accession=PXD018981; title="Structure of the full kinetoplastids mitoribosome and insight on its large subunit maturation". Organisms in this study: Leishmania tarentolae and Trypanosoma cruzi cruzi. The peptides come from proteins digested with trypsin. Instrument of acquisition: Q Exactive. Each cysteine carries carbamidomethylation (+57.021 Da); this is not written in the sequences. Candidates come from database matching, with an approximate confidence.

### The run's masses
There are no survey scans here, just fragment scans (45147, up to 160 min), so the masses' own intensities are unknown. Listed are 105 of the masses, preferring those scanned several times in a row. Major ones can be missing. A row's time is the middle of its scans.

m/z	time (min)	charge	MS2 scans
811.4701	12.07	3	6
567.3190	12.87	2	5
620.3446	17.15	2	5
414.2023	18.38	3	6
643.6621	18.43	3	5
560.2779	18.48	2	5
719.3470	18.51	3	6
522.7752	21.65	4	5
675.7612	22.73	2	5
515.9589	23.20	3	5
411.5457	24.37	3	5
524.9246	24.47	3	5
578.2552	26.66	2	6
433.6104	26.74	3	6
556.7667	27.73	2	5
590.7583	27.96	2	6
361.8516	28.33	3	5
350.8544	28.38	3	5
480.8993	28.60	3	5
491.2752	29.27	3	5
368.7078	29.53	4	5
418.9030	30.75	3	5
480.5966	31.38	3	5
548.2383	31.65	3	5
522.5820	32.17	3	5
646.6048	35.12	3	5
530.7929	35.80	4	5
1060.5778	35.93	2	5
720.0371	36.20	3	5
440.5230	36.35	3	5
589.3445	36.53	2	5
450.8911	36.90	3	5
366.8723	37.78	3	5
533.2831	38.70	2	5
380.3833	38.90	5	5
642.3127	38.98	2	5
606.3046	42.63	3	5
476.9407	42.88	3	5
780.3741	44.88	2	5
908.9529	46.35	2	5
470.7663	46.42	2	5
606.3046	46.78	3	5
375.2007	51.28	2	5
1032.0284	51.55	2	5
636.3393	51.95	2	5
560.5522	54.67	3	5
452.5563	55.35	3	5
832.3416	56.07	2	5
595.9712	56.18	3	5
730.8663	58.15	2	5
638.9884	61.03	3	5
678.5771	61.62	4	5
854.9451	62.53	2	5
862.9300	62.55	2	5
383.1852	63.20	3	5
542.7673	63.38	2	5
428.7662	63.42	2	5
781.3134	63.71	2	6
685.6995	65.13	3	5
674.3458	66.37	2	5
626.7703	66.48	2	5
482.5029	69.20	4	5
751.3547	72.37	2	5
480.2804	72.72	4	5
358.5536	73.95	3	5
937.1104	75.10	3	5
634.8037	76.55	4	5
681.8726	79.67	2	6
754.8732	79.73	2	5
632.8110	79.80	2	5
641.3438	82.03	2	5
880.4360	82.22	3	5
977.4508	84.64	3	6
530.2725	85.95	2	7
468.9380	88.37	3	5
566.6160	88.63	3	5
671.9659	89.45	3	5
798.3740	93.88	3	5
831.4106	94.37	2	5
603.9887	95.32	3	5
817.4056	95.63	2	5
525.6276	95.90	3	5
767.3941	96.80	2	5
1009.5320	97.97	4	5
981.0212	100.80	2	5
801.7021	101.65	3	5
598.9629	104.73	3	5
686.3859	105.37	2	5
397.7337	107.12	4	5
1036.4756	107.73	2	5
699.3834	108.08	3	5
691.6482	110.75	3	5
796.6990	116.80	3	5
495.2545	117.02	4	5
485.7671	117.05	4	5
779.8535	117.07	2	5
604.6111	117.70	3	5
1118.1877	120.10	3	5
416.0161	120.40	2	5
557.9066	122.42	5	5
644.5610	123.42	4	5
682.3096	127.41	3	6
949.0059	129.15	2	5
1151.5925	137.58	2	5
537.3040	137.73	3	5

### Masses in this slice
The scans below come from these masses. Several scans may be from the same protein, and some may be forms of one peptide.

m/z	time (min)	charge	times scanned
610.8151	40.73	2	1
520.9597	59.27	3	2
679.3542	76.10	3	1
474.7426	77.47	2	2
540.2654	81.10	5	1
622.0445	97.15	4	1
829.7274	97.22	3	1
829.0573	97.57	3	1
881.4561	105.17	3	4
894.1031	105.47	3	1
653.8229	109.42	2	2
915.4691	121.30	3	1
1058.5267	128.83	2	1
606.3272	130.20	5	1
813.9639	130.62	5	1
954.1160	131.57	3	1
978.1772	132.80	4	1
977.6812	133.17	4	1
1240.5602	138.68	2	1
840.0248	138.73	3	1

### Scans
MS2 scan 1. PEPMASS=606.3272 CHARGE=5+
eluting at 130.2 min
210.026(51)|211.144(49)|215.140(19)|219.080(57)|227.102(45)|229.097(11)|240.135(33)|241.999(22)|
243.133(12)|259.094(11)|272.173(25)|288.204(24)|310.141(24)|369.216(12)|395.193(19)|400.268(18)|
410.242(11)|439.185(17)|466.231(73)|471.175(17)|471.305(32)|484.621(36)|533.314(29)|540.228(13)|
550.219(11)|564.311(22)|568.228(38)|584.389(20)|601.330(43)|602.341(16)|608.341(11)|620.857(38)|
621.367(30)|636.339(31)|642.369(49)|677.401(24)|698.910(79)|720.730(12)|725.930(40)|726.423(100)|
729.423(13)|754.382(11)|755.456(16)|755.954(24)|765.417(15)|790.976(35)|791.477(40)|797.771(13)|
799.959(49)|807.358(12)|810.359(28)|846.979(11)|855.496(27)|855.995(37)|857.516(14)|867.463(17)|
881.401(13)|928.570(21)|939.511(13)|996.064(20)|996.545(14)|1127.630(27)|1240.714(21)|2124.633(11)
Match: GLPEPAAPPDEEIEAILAFHAKKPSELR at M+2
ID confidence: 0.90
Competing matches: none
Source protein: Phosphatidylethanolamine-binding protein (ECC02_003669, A0A7J6Y9Z4, Trypanosoma cruzi)
Peak annotations: 240.135 -> int(PAA) | 288.204 -> y2 | 310.141 -> int(PPD) | 395.193 -> int(PEPA) | 439.185 -> int(PPDE) | 466.231 -> int(PEPAA) | 471.175 -> int(PDEE) | 533.314 -> y9++ | 568.228 -> int(PPDEE) | 601.330 -> y5 | 608.341 -> a7 | 636.339 -> b7 | 642.369 -> y11++ | 698.910 -> y12++ | 729.423 -> y6 | 755.456 -> y13++ | 755.954 -> y13++ 13C | 790.976 -> y14++ | 791.477 -> y14++ 13C | 846.979 -> y15-NH3++ | 855.496 -> y15++ | 855.995 -> y15++ 13C | 857.516 -> y7 | 928.570 -> y8

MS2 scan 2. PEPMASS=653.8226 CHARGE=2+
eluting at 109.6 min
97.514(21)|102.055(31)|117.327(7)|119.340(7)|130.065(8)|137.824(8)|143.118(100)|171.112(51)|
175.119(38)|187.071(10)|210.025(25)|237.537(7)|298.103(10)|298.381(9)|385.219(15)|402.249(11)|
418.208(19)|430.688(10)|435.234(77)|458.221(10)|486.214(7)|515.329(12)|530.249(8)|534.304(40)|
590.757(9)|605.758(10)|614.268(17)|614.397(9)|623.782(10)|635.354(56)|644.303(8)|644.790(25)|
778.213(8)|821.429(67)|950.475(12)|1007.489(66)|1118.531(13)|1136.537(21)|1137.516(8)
Match: GLEGEWTVPYR
ID confidence: 0.99
Competing matches: none
Source protein: tRNA/rRNA methyltransferase SpoU type domain-containing protein (C3747_11g139, A0A2V2XFL4, Trypanosoma cruzi)
Peak annotations: 102.055 -> immonium E | 143.118 -> a2 | 171.112 -> b2 | 175.119 -> y1 | 187.071 -> int(EG) | 418.208 -> y3-NH3 | 435.234 -> y3 | 458.221 -> a5 | 486.214 -> b5 | 534.304 -> y4 | 635.354 -> y5 | 821.429 -> y6 | 950.475 -> y7 | 1007.489 -> y8 | 1118.531 -> y9-H2O | 1136.537 -> y9

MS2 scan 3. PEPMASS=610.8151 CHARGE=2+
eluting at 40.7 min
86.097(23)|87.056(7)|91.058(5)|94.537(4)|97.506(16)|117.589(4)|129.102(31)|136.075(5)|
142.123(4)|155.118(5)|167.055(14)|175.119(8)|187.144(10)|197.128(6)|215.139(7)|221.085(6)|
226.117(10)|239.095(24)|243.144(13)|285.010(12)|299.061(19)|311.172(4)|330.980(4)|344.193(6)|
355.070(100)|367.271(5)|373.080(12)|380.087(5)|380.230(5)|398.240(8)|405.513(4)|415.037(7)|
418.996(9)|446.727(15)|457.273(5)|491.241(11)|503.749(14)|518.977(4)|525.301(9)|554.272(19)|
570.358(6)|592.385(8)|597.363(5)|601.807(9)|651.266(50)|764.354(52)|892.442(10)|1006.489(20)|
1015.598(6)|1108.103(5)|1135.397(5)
Match: ITNKICGGMAR
ID confidence: 0.99
Competing matches: none
Source protein: Putative P27 protein (C4B63_6g537, A0A2V2VWD6, Trypanosoma cruzi)
Peak annotations: 86.097 -> immonium L/I | 87.056 -> immonium N | 175.119 -> y1 | 187.144 -> a2 | 197.128 -> b2-H2O | 215.139 -> b2 | 243.144 -> int(NK) | 311.172 -> b3-H2O | 344.193 -> int(TNK) | 446.727 -> y8++ | 457.273 -> b4 | 491.241 -> y5 | 503.749 -> y9++ | 554.272 -> y10++ | 570.358 -> b5 | 601.807 -> prec-H2O++ | 651.266 -> y6 | 764.354 -> y7 | 892.442 -> y8 | 1006.489 -> y9

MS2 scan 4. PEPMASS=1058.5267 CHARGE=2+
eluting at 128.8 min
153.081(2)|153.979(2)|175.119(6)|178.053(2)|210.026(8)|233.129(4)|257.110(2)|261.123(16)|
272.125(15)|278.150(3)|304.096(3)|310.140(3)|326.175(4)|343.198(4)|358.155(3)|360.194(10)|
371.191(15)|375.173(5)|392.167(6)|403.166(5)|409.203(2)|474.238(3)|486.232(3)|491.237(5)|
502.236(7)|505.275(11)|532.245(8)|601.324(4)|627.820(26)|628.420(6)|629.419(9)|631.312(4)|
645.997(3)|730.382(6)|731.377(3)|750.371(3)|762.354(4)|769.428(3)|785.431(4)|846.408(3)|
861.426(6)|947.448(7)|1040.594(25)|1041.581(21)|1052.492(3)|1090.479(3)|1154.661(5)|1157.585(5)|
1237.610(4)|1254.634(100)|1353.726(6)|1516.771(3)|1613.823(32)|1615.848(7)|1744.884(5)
Match: GDVVMPYVPPLPTEDAGTTR at M+1
ID confidence: 0.99
Competing matches: none
Source protein: Phosphatidylethanolamine-binding protein (ECC02_003669, A0A7J6Y9Z4, Trypanosoma cruzi)
Peak annotations: 175.119 -> y1 | 233.129 -> int(PY-CO) | 261.123 -> int(PY) | 272.125 -> b3 | 343.198 -> a4 | 360.194 -> y3-NH3 | 371.191 -> b4 | 392.167 -> int(MPY) | 474.238 -> a5 | 491.237 -> int(VMPY) | 502.236 -> b5 | 505.275 -> y5 | 627.820 -> y12++ | 750.371 -> y14-NH3++ | 762.354 -> b7 | 861.426 -> b8 | 947.448 -> y9 | 1157.585 -> y11 | 1237.610 -> y12-NH3 | 1254.634 -> y12 | 1516.771 -> y14 | 1613.823 -> y15 | 1744.884 -> y16

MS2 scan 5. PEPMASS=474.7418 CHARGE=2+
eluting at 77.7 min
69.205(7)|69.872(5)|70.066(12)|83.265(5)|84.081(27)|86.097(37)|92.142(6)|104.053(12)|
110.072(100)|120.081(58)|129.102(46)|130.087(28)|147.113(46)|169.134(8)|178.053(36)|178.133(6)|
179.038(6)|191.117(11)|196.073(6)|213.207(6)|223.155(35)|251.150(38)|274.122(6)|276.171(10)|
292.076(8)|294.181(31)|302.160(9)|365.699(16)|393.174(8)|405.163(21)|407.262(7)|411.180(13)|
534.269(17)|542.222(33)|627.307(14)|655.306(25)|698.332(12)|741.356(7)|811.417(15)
Match: HLCMLFK
ID confidence: 0.99
Competing matches: none
Source protein: Phosphatidylethanolamine-binding protein (ECC02_003669, A0A7J6Y9Z4, Trypanosoma cruzi)
Peak annotations: 84.081 -> immonium K-NH3 | 86.097 -> immonium L/I | 104.053 -> immonium M | 110.072 -> immonium H | 120.081 -> immonium F | 129.102 -> y1-H2O | 130.087 -> y1-NH3 | 147.113 -> y1 | 223.155 -> a2 | 251.150 -> b2 | 274.122 -> int(LC) | 276.171 -> y2-H2O | 292.076 -> int(CM) | 294.181 -> y2 | 393.174 -> b3-H2O | 405.163 -> int(LCM) | 407.262 -> y3 | 411.180 -> b3 | 542.222 -> b4 | 627.307 -> a5 | 655.306 -> b5 | 698.332 -> y5 | 811.417 -> y6

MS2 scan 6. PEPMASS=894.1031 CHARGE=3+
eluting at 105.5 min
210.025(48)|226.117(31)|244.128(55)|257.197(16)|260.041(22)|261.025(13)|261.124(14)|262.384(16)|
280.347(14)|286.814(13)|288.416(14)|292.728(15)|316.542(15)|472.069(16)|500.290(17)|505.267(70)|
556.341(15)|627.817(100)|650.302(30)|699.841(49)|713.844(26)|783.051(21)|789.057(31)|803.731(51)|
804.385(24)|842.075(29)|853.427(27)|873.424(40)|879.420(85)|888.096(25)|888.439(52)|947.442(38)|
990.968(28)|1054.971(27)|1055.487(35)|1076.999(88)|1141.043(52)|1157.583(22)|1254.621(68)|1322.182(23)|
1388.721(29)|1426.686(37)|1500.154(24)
Match: GVDKKGDVVMPYVPPLPTEDAGTTR plus a calcium ion in place of two protons (+37.947 Da), site not determined
ID confidence: 0.40
Competing matches: none
Source protein: Phosphatidylethanolamine-binding protein (ECC02_003669, A0A7J6Y9Z4, Trypanosoma cruzi), if the peptide is right
Peak annotations: 244.128 -> a3 | 257.197 -> int(KK) | 261.124 -> int(PY) | 505.267 -> y5 | 627.817 -> y12++ | 713.844 -> b13++ | 803.731 -> y22+++ | 842.075 -> y23+++ | 888.096 -> prec-H2O+++ | 888.439 -> prec-NH3+++ | 947.442 -> y9 | 1076.999 -> y20++ | 1141.043 -> y21++ | 1157.583 -> y11 | 1254.621 -> y12 | 1426.686 -> b13

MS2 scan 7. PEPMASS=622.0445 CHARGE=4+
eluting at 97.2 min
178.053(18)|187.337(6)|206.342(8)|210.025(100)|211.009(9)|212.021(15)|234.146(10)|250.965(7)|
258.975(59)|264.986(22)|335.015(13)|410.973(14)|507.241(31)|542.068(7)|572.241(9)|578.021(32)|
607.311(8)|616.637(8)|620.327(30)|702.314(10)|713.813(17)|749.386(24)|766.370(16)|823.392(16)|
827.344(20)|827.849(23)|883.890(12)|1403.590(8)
Match: NRDADAGSTDDHLGPMLVLGSESK
ID confidence: 0.90
Competing matches: none
Source protein: tRNA/rRNA methyltransferase SpoU type domain-containing protein (C3747_11g139, A0A2V2XFL4, Trypanosoma cruzi)
Peak annotations: 234.146 -> y2 | 507.241 -> y5 | 572.241 -> b5 | 620.327 -> y6 | 827.344 -> b16++ | 827.849 -> b16++ 13C | 883.890 -> b17++

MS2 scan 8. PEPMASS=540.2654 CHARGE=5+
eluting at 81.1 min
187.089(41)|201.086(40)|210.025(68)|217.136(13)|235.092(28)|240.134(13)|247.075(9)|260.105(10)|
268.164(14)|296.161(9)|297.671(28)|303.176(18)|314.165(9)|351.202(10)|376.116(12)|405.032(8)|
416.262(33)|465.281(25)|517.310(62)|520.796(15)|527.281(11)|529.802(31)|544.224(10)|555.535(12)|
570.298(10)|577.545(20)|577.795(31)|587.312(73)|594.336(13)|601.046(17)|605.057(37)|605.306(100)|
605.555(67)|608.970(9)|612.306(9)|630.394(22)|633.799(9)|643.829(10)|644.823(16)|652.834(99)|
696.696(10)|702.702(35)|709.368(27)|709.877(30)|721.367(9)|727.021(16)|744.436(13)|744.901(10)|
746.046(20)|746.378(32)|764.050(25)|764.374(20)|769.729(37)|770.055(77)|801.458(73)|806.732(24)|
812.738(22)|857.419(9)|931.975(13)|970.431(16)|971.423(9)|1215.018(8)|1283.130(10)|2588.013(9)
Match: unidentified
Several fragments fit a peptide of similar m/z: EAIMDEKGNLTLQR, 3+, precursor 539.95. Ions: 201.086 -> b2 | 303.176 -> y2 | 416.262 -> y3 | 517.310 -> y4 | 630.394 -> y5 | 744.436 -> y6 | 801.458 -> y7

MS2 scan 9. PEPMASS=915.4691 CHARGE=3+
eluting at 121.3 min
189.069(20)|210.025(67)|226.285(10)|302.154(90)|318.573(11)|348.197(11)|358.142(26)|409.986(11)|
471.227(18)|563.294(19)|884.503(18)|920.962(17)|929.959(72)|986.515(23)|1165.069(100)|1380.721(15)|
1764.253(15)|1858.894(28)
Match: GMLLPMEIPHEDKSGHSPGPFPTLR at M+1
ID confidence: 0.90
Competing matches: none
Source protein: Putative P27 protein (C4B63_6g537, A0A2V2VWD6, Trypanosoma cruzi)
Peak annotations: 189.069 -> b2 | 302.154 -> b3 | 358.142 -> int(PME) | 471.227 -> int(LPME) | 884.503 -> y8 | 920.962 -> y17-H2O++ | 929.959 -> y17++ | 986.515 -> y18++ | 1165.069 -> y21++ | 1380.721 -> y13 | 1858.894 -> y17

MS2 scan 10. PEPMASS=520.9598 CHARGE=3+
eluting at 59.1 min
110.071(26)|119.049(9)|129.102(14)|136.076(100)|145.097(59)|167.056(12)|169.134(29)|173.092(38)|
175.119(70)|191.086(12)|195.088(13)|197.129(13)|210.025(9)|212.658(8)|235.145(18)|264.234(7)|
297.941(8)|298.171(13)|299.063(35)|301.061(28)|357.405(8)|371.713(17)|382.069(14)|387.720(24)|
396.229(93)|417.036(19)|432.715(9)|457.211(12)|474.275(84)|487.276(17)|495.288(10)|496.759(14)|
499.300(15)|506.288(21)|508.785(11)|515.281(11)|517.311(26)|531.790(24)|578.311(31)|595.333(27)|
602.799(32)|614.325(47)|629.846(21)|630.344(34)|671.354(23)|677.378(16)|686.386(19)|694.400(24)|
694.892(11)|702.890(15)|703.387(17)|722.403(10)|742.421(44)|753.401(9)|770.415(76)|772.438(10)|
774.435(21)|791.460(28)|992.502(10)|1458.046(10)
Match: TALGRN(deam)GVPVTYRR
ID confidence: 0.99
Competing matches: none
Source protein: Phosphatidylethanolamine-binding protein (ECC02_003669, A0A7J6Y9Z4, Trypanosoma cruzi)
Peak annotations: 136.076 -> immonium Y | 145.097 -> a2 | 169.134 -> int(VP-CO) | 173.092 -> b2 | 175.119 -> y1 | 197.129 -> int(VP) | 298.171 -> y4++ | 387.720 -> y6-NH3++ | 396.229 -> y6++ | 474.275 -> y8++ | 487.276 -> y13+++ | 499.300 -> b5 | 515.281 -> prec-NH3+++ | 531.790 -> y9++ | 578.311 -> y4-NH3 | 595.333 -> y4 | 614.325 -> b6 | 629.846 -> y11-NH3++ | 671.354 -> b7 | 677.378 -> y5-NH3 | 686.386 -> y12-NH3++ | 694.400 -> y5 | 694.892 -> y12++ | 742.421 -> a8 | 753.401 -> b8-NH3 | 770.415 -> b8 | 774.435 -> y6-NH3 | 791.460 -> y6

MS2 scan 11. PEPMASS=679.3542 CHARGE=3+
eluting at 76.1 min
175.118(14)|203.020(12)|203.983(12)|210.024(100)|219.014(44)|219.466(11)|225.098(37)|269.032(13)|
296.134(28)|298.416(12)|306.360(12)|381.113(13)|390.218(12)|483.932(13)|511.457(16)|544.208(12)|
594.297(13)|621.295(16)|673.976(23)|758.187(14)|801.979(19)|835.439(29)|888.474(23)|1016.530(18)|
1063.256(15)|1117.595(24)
Match: SHAAPLNEVTQEDLKVER
ID confidence: 0.90
Competing matches: none
Source protein: ATP-dependent 6-phosphofructokinase (pfk, Q4E657, Trypanosoma cruzi)
Peak annotations: 175.118 -> y1 | 225.098 -> b2 | 296.134 -> b3 | 835.439 -> y14++ | 888.474 -> y7 | 1016.530 -> y8

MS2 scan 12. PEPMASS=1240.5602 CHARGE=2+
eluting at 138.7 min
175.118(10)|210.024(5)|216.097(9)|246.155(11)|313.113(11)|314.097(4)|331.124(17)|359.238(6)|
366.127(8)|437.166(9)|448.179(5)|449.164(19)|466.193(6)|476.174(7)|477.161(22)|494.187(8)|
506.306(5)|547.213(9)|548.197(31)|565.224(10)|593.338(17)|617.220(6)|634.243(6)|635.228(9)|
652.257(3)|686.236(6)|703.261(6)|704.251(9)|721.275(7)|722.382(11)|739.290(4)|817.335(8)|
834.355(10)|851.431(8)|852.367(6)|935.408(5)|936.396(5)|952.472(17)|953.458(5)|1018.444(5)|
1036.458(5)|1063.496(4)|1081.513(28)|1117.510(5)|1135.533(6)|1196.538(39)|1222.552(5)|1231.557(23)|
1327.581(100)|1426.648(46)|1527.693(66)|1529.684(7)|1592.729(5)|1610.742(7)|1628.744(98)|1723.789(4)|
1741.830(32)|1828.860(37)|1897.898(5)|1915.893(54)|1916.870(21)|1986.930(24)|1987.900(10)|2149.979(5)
Match: QSDYASSLTTVMDETEESFIAR
ID confidence: 0.99
Competing matches: none
Source protein: Phosphatidylethanolamine-binding protein (ECC02_003669, A0A7J6Y9Z4, Trypanosoma cruzi)
Peak annotations: 175.118 -> y1 | 216.097 -> b2 | 246.155 -> y2 | 313.113 -> b3-H2O | 314.097 -> b3-NH3 | 331.124 -> b3 | 359.238 -> y3 | 366.127 -> int(SDY) | 437.166 -> int(SDYA) | 466.193 -> a4 | 476.174 -> b4-H2O | 477.161 -> b4-NH3 | 494.187 -> b4 | 506.306 -> y4 | 547.213 -> b5-H2O | 548.197 -> b5-NH3 | 565.224 -> b5 | 593.338 -> y5 | 634.243 -> b6-H2O | 635.228 -> b6-NH3 | 652.257 -> b6 | 721.275 -> b7-H2O | 722.382 -> y6 | 739.290 -> b7 | 834.355 -> b8-H2O | 851.431 -> y7 | 852.367 -> b8 | 935.408 -> b9-H2O | 936.396 -> b9-NH3 | 952.472 -> y8 | 1036.458 -> b10-H2O | 1063.496 -> y9-H2O | 1081.513 -> y9 | 1135.533 -> b11-H2O | 1196.538 -> y10 | 1231.557 -> prec-H2O++ | 1327.581 -> y11 | 1426.648 -> y12 | 1527.693 -> y13 | 1610.742 -> y14-H2O | 1628.744 -> y14 | 1741.830 -> y15 | 1828.860 -> y16 | 1897.898 -> y17-H2O | 1915.893 -> y17 | 1986.930 -> y18 | 2149.979 -> y19

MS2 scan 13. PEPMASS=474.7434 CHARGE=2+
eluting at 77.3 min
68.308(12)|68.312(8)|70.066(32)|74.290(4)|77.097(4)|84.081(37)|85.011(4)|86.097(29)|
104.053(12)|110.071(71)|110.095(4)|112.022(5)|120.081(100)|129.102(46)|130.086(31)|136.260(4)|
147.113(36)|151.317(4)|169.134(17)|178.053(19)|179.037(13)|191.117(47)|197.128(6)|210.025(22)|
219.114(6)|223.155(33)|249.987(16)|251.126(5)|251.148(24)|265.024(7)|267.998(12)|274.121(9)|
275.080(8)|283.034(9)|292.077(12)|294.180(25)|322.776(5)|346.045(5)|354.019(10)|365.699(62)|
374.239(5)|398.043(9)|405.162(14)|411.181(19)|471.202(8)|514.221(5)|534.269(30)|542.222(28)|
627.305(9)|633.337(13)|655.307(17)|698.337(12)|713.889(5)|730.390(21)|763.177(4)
The same precursor as scan 5 and at about the same time. The peaks in common include that scan's b2, b3, b4, b5, y1, y2 and y5.
Match: HLCMLFK
ID confidence: 0.95
Competing matches: none
Source protein: Phosphatidylethanolamine-binding protein (ECC02_003669, A0A7J6Y9Z4, Trypanosoma cruzi)
Peak annotations: 84.081 -> immonium K-NH3 | 86.097 -> immonium L/I | 104.053 -> immonium M | 110.071 -> immonium H | 120.081 -> immonium F | 129.102 -> y1-H2O | 130.086 -> y1-NH3 | 147.113 -> y1 | 223.155 -> a2 | 251.148 -> b2 | 274.121 -> int(LC) | 292.077 -> int(CM) | 294.180 -> y2 | 405.162 -> int(LCM) | 411.181 -> b3 | 542.222 -> b4 | 655.307 -> b5 | 698.337 -> y5

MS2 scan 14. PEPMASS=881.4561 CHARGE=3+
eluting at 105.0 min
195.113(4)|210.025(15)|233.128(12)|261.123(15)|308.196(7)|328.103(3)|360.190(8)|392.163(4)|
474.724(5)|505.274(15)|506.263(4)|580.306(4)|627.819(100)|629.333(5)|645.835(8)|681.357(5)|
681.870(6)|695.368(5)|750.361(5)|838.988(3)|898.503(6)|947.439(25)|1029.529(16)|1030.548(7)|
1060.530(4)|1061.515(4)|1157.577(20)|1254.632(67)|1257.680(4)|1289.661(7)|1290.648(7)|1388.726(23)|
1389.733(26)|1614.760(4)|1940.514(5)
Match: GVDKKGDVVMPYVPPLPTEDAGTTR
ID confidence: 0.90
Competing matches: none
Source protein: Phosphatidylethanolamine-binding protein (ECC02_003669, A0A7J6Y9Z4, Trypanosoma cruzi)
Peak annotations: 195.113 -> int(PP) | 233.128 -> int(PY-CO) | 261.123 -> int(PY) | 308.196 -> int(PPL) | 360.190 -> y3-NH3 | 392.163 -> int(MPY) | 505.274 -> y5 | 506.263 -> b10-H2O++ | 627.819 -> y12++ | 750.361 -> y14-NH3++ | 898.503 -> b9 | 947.439 -> y9 | 1029.529 -> b10 | 1060.530 -> y10 | 1157.577 -> y11 | 1254.632 -> y12 | 1289.661 -> b12 | 1388.726 -> b13 | 1389.733 -> b13 13C

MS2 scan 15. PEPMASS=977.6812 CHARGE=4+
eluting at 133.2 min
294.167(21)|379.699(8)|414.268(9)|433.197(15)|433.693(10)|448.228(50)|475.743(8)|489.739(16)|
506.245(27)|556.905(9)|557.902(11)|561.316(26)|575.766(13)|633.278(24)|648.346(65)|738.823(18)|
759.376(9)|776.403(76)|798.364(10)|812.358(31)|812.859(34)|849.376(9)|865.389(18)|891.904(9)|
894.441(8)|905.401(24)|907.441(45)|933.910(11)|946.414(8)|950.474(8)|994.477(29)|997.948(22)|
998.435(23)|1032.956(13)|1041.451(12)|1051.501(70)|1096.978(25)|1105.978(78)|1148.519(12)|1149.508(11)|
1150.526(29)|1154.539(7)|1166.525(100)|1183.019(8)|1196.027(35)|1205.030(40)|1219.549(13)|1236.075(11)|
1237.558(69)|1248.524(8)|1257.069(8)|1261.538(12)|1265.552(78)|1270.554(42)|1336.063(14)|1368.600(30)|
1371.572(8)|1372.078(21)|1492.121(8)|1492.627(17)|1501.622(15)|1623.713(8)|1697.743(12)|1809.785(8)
Match: HRPDGSTNIGDDPNFWGQSEPTMMAN(deam)GSMQSLWSR
ID confidence: 0.99
Competing matches: none
Source protein: Phosphatidylethanolamine-binding protein (ECC02_003669, A0A7J6Y9Z4, Trypanosoma cruzi)
Peak annotations: 294.167 -> b2 | 379.699 -> y6-H2O++ | 433.197 -> b8++ | 448.228 -> y3 | 489.739 -> b9++ | 506.245 -> b4 | 561.316 -> y4 | 575.766 -> b11++ | 633.278 -> b12++ | 648.346 -> y5 | 738.823 -> b14++ | 759.376 -> y6-NH3 | 776.403 -> y6 | 812.358 -> b15++ | 812.859 -> b15++ 13C | 849.376 -> y15++ | 865.389 -> b8 | 905.401 -> b16++ | 907.441 -> y7 | 933.910 -> b17++ | 994.477 -> y8 | 997.948 -> b18++ | 1032.956 -> b19-NH3++ | 1041.451 -> b19++ | 1051.501 -> y9 | 1096.978 -> b20-H2O++ | 1105.978 -> b20++ | 1148.519 -> y10-H2O | 1149.508 -> y10-NH3 | 1150.526 -> b11 | 1166.525 -> y10 | 1196.027 -> b22-H2O++ | 1205.030 -> b22++ | 1219.549 -> y11-H2O | 1237.558 -> y11 | 1248.524 -> b12-NH3 | 1261.538 -> b23-H2O++ | 1265.552 -> b12 | 1270.554 -> b23++ | 1336.063 -> b24++ | 1368.600 -> y12 | 1371.572 -> b25++ | 1372.078 -> b25++ 13C | 1492.121 -> b28-H2O++ | 1492.627 -> b28-NH3++ | 1623.713 -> b15 | 1697.743 -> y15 | 1809.785 -> b16

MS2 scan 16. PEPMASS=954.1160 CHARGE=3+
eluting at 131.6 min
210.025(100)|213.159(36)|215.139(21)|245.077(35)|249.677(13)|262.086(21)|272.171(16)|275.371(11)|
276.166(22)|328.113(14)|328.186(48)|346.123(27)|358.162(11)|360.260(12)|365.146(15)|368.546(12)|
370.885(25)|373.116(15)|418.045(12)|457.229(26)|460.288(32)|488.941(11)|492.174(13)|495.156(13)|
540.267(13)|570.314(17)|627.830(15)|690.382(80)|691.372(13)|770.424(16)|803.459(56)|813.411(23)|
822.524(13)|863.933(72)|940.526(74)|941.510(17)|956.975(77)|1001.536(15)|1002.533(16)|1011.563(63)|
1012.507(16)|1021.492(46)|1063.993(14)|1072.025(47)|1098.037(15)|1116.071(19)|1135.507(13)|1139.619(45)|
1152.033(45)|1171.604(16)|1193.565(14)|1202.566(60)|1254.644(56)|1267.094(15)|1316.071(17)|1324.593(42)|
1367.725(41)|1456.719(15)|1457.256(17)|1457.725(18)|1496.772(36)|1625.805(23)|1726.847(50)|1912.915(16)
Match: VLDETCTEWTEELDQAHITEAITR
ID confidence: 0.99
Competing matches: none
Source protein: Uncharacterized protein (C3747_25g799c, A0A2V2V3K0, Trypanosoma cruzi)
Peak annotations: 213.159 -> b2 | 215.139 -> int(IT) | 245.077 -> int(DE) | 262.086 -> int(TC) | 276.166 -> y2 | 328.113 -> int(DET-H2O) | 328.186 -> b3 | 346.123 -> int(DET) | 358.162 -> int(LDE) | 457.229 -> b4 | 460.288 -> y4 | 492.174 -> int(ETCT) | 540.267 -> b5-H2O | 570.314 -> y10++ | 627.830 -> y11++ | 690.382 -> y6 | 803.459 -> y7 | 813.411 -> y14++ | 863.933 -> y15++ | 940.526 -> y8 | 956.975 -> y16++ | 1011.563 -> y9 | 1012.507 -> y17-H2O++ | 1021.492 -> y17++ | 1072.025 -> y18++ | 1139.619 -> y10 | 1152.033 -> y19++ | 1193.565 -> y20-H2O++ | 1202.566 -> y20++ | 1254.644 -> y11 | 1267.094 -> y21++ | 1316.071 -> y22-NH3++ | 1324.593 -> y22++ | 1367.725 -> y12 | 1496.772 -> y13 | 1625.805 -> y14 | 1726.847 -> y15 | 1912.915 -> y16

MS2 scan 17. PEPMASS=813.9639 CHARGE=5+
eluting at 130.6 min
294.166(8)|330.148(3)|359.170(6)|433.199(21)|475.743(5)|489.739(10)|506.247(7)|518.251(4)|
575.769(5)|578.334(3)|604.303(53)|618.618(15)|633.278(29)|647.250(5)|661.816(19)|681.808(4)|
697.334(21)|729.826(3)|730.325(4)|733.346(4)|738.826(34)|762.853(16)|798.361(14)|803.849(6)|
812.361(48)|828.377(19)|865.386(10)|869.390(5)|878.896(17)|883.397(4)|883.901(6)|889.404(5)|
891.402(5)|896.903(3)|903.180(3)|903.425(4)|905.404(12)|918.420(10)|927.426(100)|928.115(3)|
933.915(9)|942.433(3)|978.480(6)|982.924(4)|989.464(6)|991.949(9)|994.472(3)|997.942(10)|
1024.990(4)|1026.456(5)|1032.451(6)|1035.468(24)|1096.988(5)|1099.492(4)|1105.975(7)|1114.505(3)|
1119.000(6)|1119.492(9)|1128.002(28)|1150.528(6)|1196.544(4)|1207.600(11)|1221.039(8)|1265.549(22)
Match: HRPDGSTNIGDDPNFWGQSEPTMMAN(deam)GSMQSLWSRR at M+2
ID confidence: 0.90
Competing matches: none
Source protein: Phosphatidylethanolamine-binding protein (ECC02_003669, A0A7J6Y9Z4, Trypanosoma cruzi)
Peak annotations: 294.166 -> b2 | 330.148 -> int(PTM) | 359.170 -> int(PNF) | 433.199 -> b8++ | 489.739 -> b9++ | 506.247 -> b4 | 518.251 -> b10++ | 575.769 -> b11++ | 604.303 -> y10++ | 618.618 -> y16+++ | 633.278 -> b12++ | 647.250 -> int(PTMMAN(deam)) | 661.816 -> y11++ | 681.808 -> b13++ | 697.334 -> y12++ | 729.826 -> b14-H2O++ | 730.325 -> int(PNFWGQ) | 733.346 -> b7-H2O | 738.826 -> b14++ | 762.853 -> y13++ | 803.849 -> b15-NH3++ | 812.361 -> b15++ | 828.377 -> y14++ | 865.386 -> b8 | 878.896 -> y15++ | 905.404 -> b16++ | 918.420 -> y16-H2O++ | 927.426 -> y16++ | 933.915 -> b17++ | 978.480 -> b9 | 991.949 -> y17++ | 997.942 -> b18++ | 1026.456 -> y18-H2O++ | 1032.451 -> b19-H2O++ | 1035.468 -> y18++ | 1099.492 -> y19++ | 1105.975 -> b20++ | 1119.000 -> y20-H2O++ | 1119.492 -> y20-NH3++ | 1128.002 -> y20++ | 1150.528 -> b11 | 1207.600 -> y10 | 1221.039 -> y21++ | 1265.549 -> b12

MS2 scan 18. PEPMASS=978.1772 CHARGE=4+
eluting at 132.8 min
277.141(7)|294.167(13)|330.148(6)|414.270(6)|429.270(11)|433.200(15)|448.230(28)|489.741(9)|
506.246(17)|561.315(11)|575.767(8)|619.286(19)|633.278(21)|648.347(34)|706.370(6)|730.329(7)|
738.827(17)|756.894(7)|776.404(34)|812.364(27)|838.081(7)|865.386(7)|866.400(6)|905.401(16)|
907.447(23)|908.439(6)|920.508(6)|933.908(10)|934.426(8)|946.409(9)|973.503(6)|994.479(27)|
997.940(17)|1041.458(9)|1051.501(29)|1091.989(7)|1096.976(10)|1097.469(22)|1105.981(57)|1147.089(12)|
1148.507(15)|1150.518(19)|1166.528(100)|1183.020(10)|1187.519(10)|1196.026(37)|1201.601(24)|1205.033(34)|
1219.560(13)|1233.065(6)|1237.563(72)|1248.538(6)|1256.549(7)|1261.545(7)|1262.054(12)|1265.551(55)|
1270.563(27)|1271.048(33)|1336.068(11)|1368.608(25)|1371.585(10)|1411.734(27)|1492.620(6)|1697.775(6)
Match: HRPDGSTNIGDDPNFWGQSEPTMMAN(deam)GSMQSLWSR at M+2
ID confidence: 0.90
Competing matches: none
Source protein: Phosphatidylethanolamine-binding protein (ECC02_003669, A0A7J6Y9Z4, Trypanosoma cruzi)
Peak annotations: 277.141 -> b2-NH3 | 294.167 -> b2 | 330.148 -> int(PTM) | 433.200 -> b8++ | 448.230 -> y3 | 489.741 -> b9++ | 506.246 -> b4 | 561.315 -> y4 | 575.767 -> b11++ | 619.286 -> y11++ | 633.278 -> b12++ | 648.347 -> y5 | 730.329 -> int(PNFWGQ) | 738.827 -> b14++ | 776.404 -> y6 | 812.364 -> b15++ | 865.386 -> b8 | 905.401 -> b16++ | 907.447 -> y7 | 933.908 -> b17++ | 994.479 -> y8 | 997.940 -> b18++ | 1041.458 -> b19++ | 1051.501 -> y9 | 1096.976 -> b20-H2O++ | 1097.469 -> b20-NH3++ | 1105.981 -> b20++ | 1148.507 -> y10-H2O | 1150.518 -> b11 | 1166.528 -> y10 | 1196.026 -> b22-H2O++ | 1205.033 -> b22++ | 1219.560 -> y11-H2O | 1237.563 -> y11 | 1261.545 -> b23-H2O++ | 1262.054 -> b23-H2O++ 13C | 1265.551 -> b12 | 1336.068 -> b24++ | 1368.608 -> y12 | 1371.585 -> b25++ | 1492.620 -> b28-NH3++

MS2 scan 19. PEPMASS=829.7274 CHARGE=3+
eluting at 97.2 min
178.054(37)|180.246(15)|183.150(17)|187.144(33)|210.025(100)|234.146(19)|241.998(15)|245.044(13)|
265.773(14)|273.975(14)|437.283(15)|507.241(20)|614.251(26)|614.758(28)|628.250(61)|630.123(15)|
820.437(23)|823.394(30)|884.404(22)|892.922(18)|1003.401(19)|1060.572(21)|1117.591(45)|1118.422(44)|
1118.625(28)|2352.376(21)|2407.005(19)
Match: NRDADAGSTDDHLGPMLVLGSESK at M+2
ID confidence: 0.90
Competing matches: none
Source protein: tRNA/rRNA methyltransferase SpoU type domain-containing protein (C3747_11g139, A0A2V2XFL4, Trypanosoma cruzi)
Peak annotations: 234.146 -> y2 | 507.241 -> y5 | 628.250 -> b12++ | 1003.401 -> b10 | 1060.572 -> y10 | 1117.591 -> y11

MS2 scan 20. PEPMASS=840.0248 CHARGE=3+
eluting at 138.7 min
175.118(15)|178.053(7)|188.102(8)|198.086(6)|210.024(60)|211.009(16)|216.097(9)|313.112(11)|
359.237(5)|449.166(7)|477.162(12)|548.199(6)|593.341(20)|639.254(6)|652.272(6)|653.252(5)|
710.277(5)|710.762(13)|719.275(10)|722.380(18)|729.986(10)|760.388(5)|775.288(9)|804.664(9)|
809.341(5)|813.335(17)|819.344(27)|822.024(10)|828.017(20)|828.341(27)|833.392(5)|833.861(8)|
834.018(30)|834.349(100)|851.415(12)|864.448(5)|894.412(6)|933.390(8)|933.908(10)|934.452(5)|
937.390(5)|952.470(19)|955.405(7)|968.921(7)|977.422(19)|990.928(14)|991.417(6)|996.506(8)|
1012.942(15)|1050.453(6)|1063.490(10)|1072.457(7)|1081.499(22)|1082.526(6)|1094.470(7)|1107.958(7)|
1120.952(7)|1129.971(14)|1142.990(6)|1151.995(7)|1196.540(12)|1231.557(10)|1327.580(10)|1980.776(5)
Match: none found

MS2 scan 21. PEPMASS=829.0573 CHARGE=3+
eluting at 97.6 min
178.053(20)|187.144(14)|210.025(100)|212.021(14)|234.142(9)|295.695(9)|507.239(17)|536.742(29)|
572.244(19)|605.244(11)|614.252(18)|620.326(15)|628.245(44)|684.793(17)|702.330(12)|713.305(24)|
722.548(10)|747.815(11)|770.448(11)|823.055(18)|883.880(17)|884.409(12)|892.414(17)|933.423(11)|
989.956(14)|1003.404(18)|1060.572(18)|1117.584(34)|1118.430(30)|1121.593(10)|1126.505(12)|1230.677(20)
Same neutral mass as scan 7, in a different charge state and at about the same time. Recurring here: that scan's b5, b17++, y2, y5 and y6.
Match: NRDADAGSTDDHLGPMLVLGSESK
ID confidence: 0.90
Competing matches: none
Source protein: tRNA/rRNA methyltransferase SpoU type domain-containing protein (C3747_11g139, A0A2V2XFL4, Trypanosoma cruzi)
Peak annotations: 234.142 -> y2 | 507.239 -> y5 | 572.244 -> b5 | 620.326 -> y6 | 628.245 -> b12++ | 684.793 -> b13++ | 713.305 -> b14++ | 823.055 -> prec-H2O+++ | 883.880 -> b17++ | 933.423 -> b18++ | 989.956 -> b19++ | 1003.404 -> b10 | 1060.572 -> y10 | 1117.584 -> y11 | 1118.430 -> b11 | 1126.505 -> b22++ | 1230.677 -> y12

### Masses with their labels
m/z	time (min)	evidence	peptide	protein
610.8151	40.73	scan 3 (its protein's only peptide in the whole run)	ITNKICGGMAR	Putative P27 protein (A0A2V2VWD6) (rests on one peptide)
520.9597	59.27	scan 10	TALGRN(deam)GVPVTYRR	Phosphatidylethanolamine-binding protein (A0A7J6Y9Z4)
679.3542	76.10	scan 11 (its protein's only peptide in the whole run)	SHAAPLNEVTQEDLKVER	pfk (rests on one peptide)
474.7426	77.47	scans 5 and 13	HLCMLFK	Phosphatidylethanolamine-binding protein (A0A7J6Y9Z4)
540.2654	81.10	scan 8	not assigned	-
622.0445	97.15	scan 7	NRDADAGSTDDHLGPMLVLGSESK	tRNA/rRNA methyltransferase SpoU type domain-containing protein (A0A2V2XFL4)
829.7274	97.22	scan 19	NRDADAGSTDDHLGPMLVLGSESK at M+2	tRNA/rRNA methyltransferase SpoU type domain-containing protein (A0A2V2XFL4)
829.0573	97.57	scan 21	NRDADAGSTDDHLGPMLVLGSESK	tRNA/rRNA methyltransferase SpoU type domain-containing protein (A0A2V2XFL4)
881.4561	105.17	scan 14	GVDKKGDVVMPYVPPLPTEDAGTTR	Phosphatidylethanolamine-binding protein (A0A7J6Y9Z4)
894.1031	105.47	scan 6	GVDKKGDVVMPYVPPLPTEDAGTTR plus a calcium ion in place of two protons (+37.947 Da), site not determined (only a guess)	Phosphatidylethanolamine-binding protein (A0A7J6Y9Z4), if the peptide is right
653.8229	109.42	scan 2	GLEGEWTVPYR	tRNA/rRNA methyltransferase SpoU type domain-containing protein (A0A2V2XFL4)
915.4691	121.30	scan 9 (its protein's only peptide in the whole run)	GMLLPMEIPHEDKSGHSPGPFPTLR at M+1	Putative P27 protein (A0A2V2VWD6) (rests on one peptide)
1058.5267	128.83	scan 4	GDVVMPYVPPLPTEDAGTTR at M+1	Phosphatidylethanolamine-binding protein (A0A7J6Y9Z4)
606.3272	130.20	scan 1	GLPEPAAPPDEEIEAILAFHAKKPSELR at M+2	Phosphatidylethanolamine-binding protein (A0A7J6Y9Z4)
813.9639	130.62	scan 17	HRPDGSTNIGDDPNFWGQSEPTMMAN(deam)GSMQSLWSRR at M+2	Phosphatidylethanolamine-binding protein (A0A7J6Y9Z4)
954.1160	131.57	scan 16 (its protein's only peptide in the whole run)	VLDETCTEWTEELDQAHITEAITR	Uncharacterized protein (A0A2V2V3K0) (rests on one peptide)
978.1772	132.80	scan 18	HRPDGSTNIGDDPNFWGQSEPTMMAN(deam)GSMQSLWSR at M+2	Phosphatidylethanolamine-binding protein (A0A7J6Y9Z4)
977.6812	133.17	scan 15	HRPDGSTNIGDDPNFWGQSEPTMMAN(deam)GSMQSLWSR	Phosphatidylethanolamine-binding protein (A0A7J6Y9Z4)
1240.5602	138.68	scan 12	QSDYASSLTTVMDETEESFIAR	Phosphatidylethanolamine-binding protein (A0A7J6Y9Z4)
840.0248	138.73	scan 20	not assigned	-

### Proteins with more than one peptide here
- Scans 1, 4, 5, 10, 12, 13, 14, 15, 17 and 18: 8 peptides of Phosphatidylethanolamine-binding protein (ECC02_003669, A0A7J6Y9Z4, Trypanosoma cruzi). These scans cover residues 302-355, 409-436 and 441-490 of its 490 residues. Scan 6 may belong here too.
- Scans 2, 7, 19 and 21: 2 peptides of tRNA/rRNA methyltransferase SpoU type domain-containing protein (C3747_11g139, A0A2V2XFL4, Trypanosoma cruzi). These scans cover residues 280-303 and 307-317 of its 383 residues.
- Scans 3 and 9: 2 peptides of Putative P27 protein (C4B63_6g537, A0A2V2VWD6, Trypanosoma cruzi). These scans cover residues 4-14 and 217-241 of its 241 residues.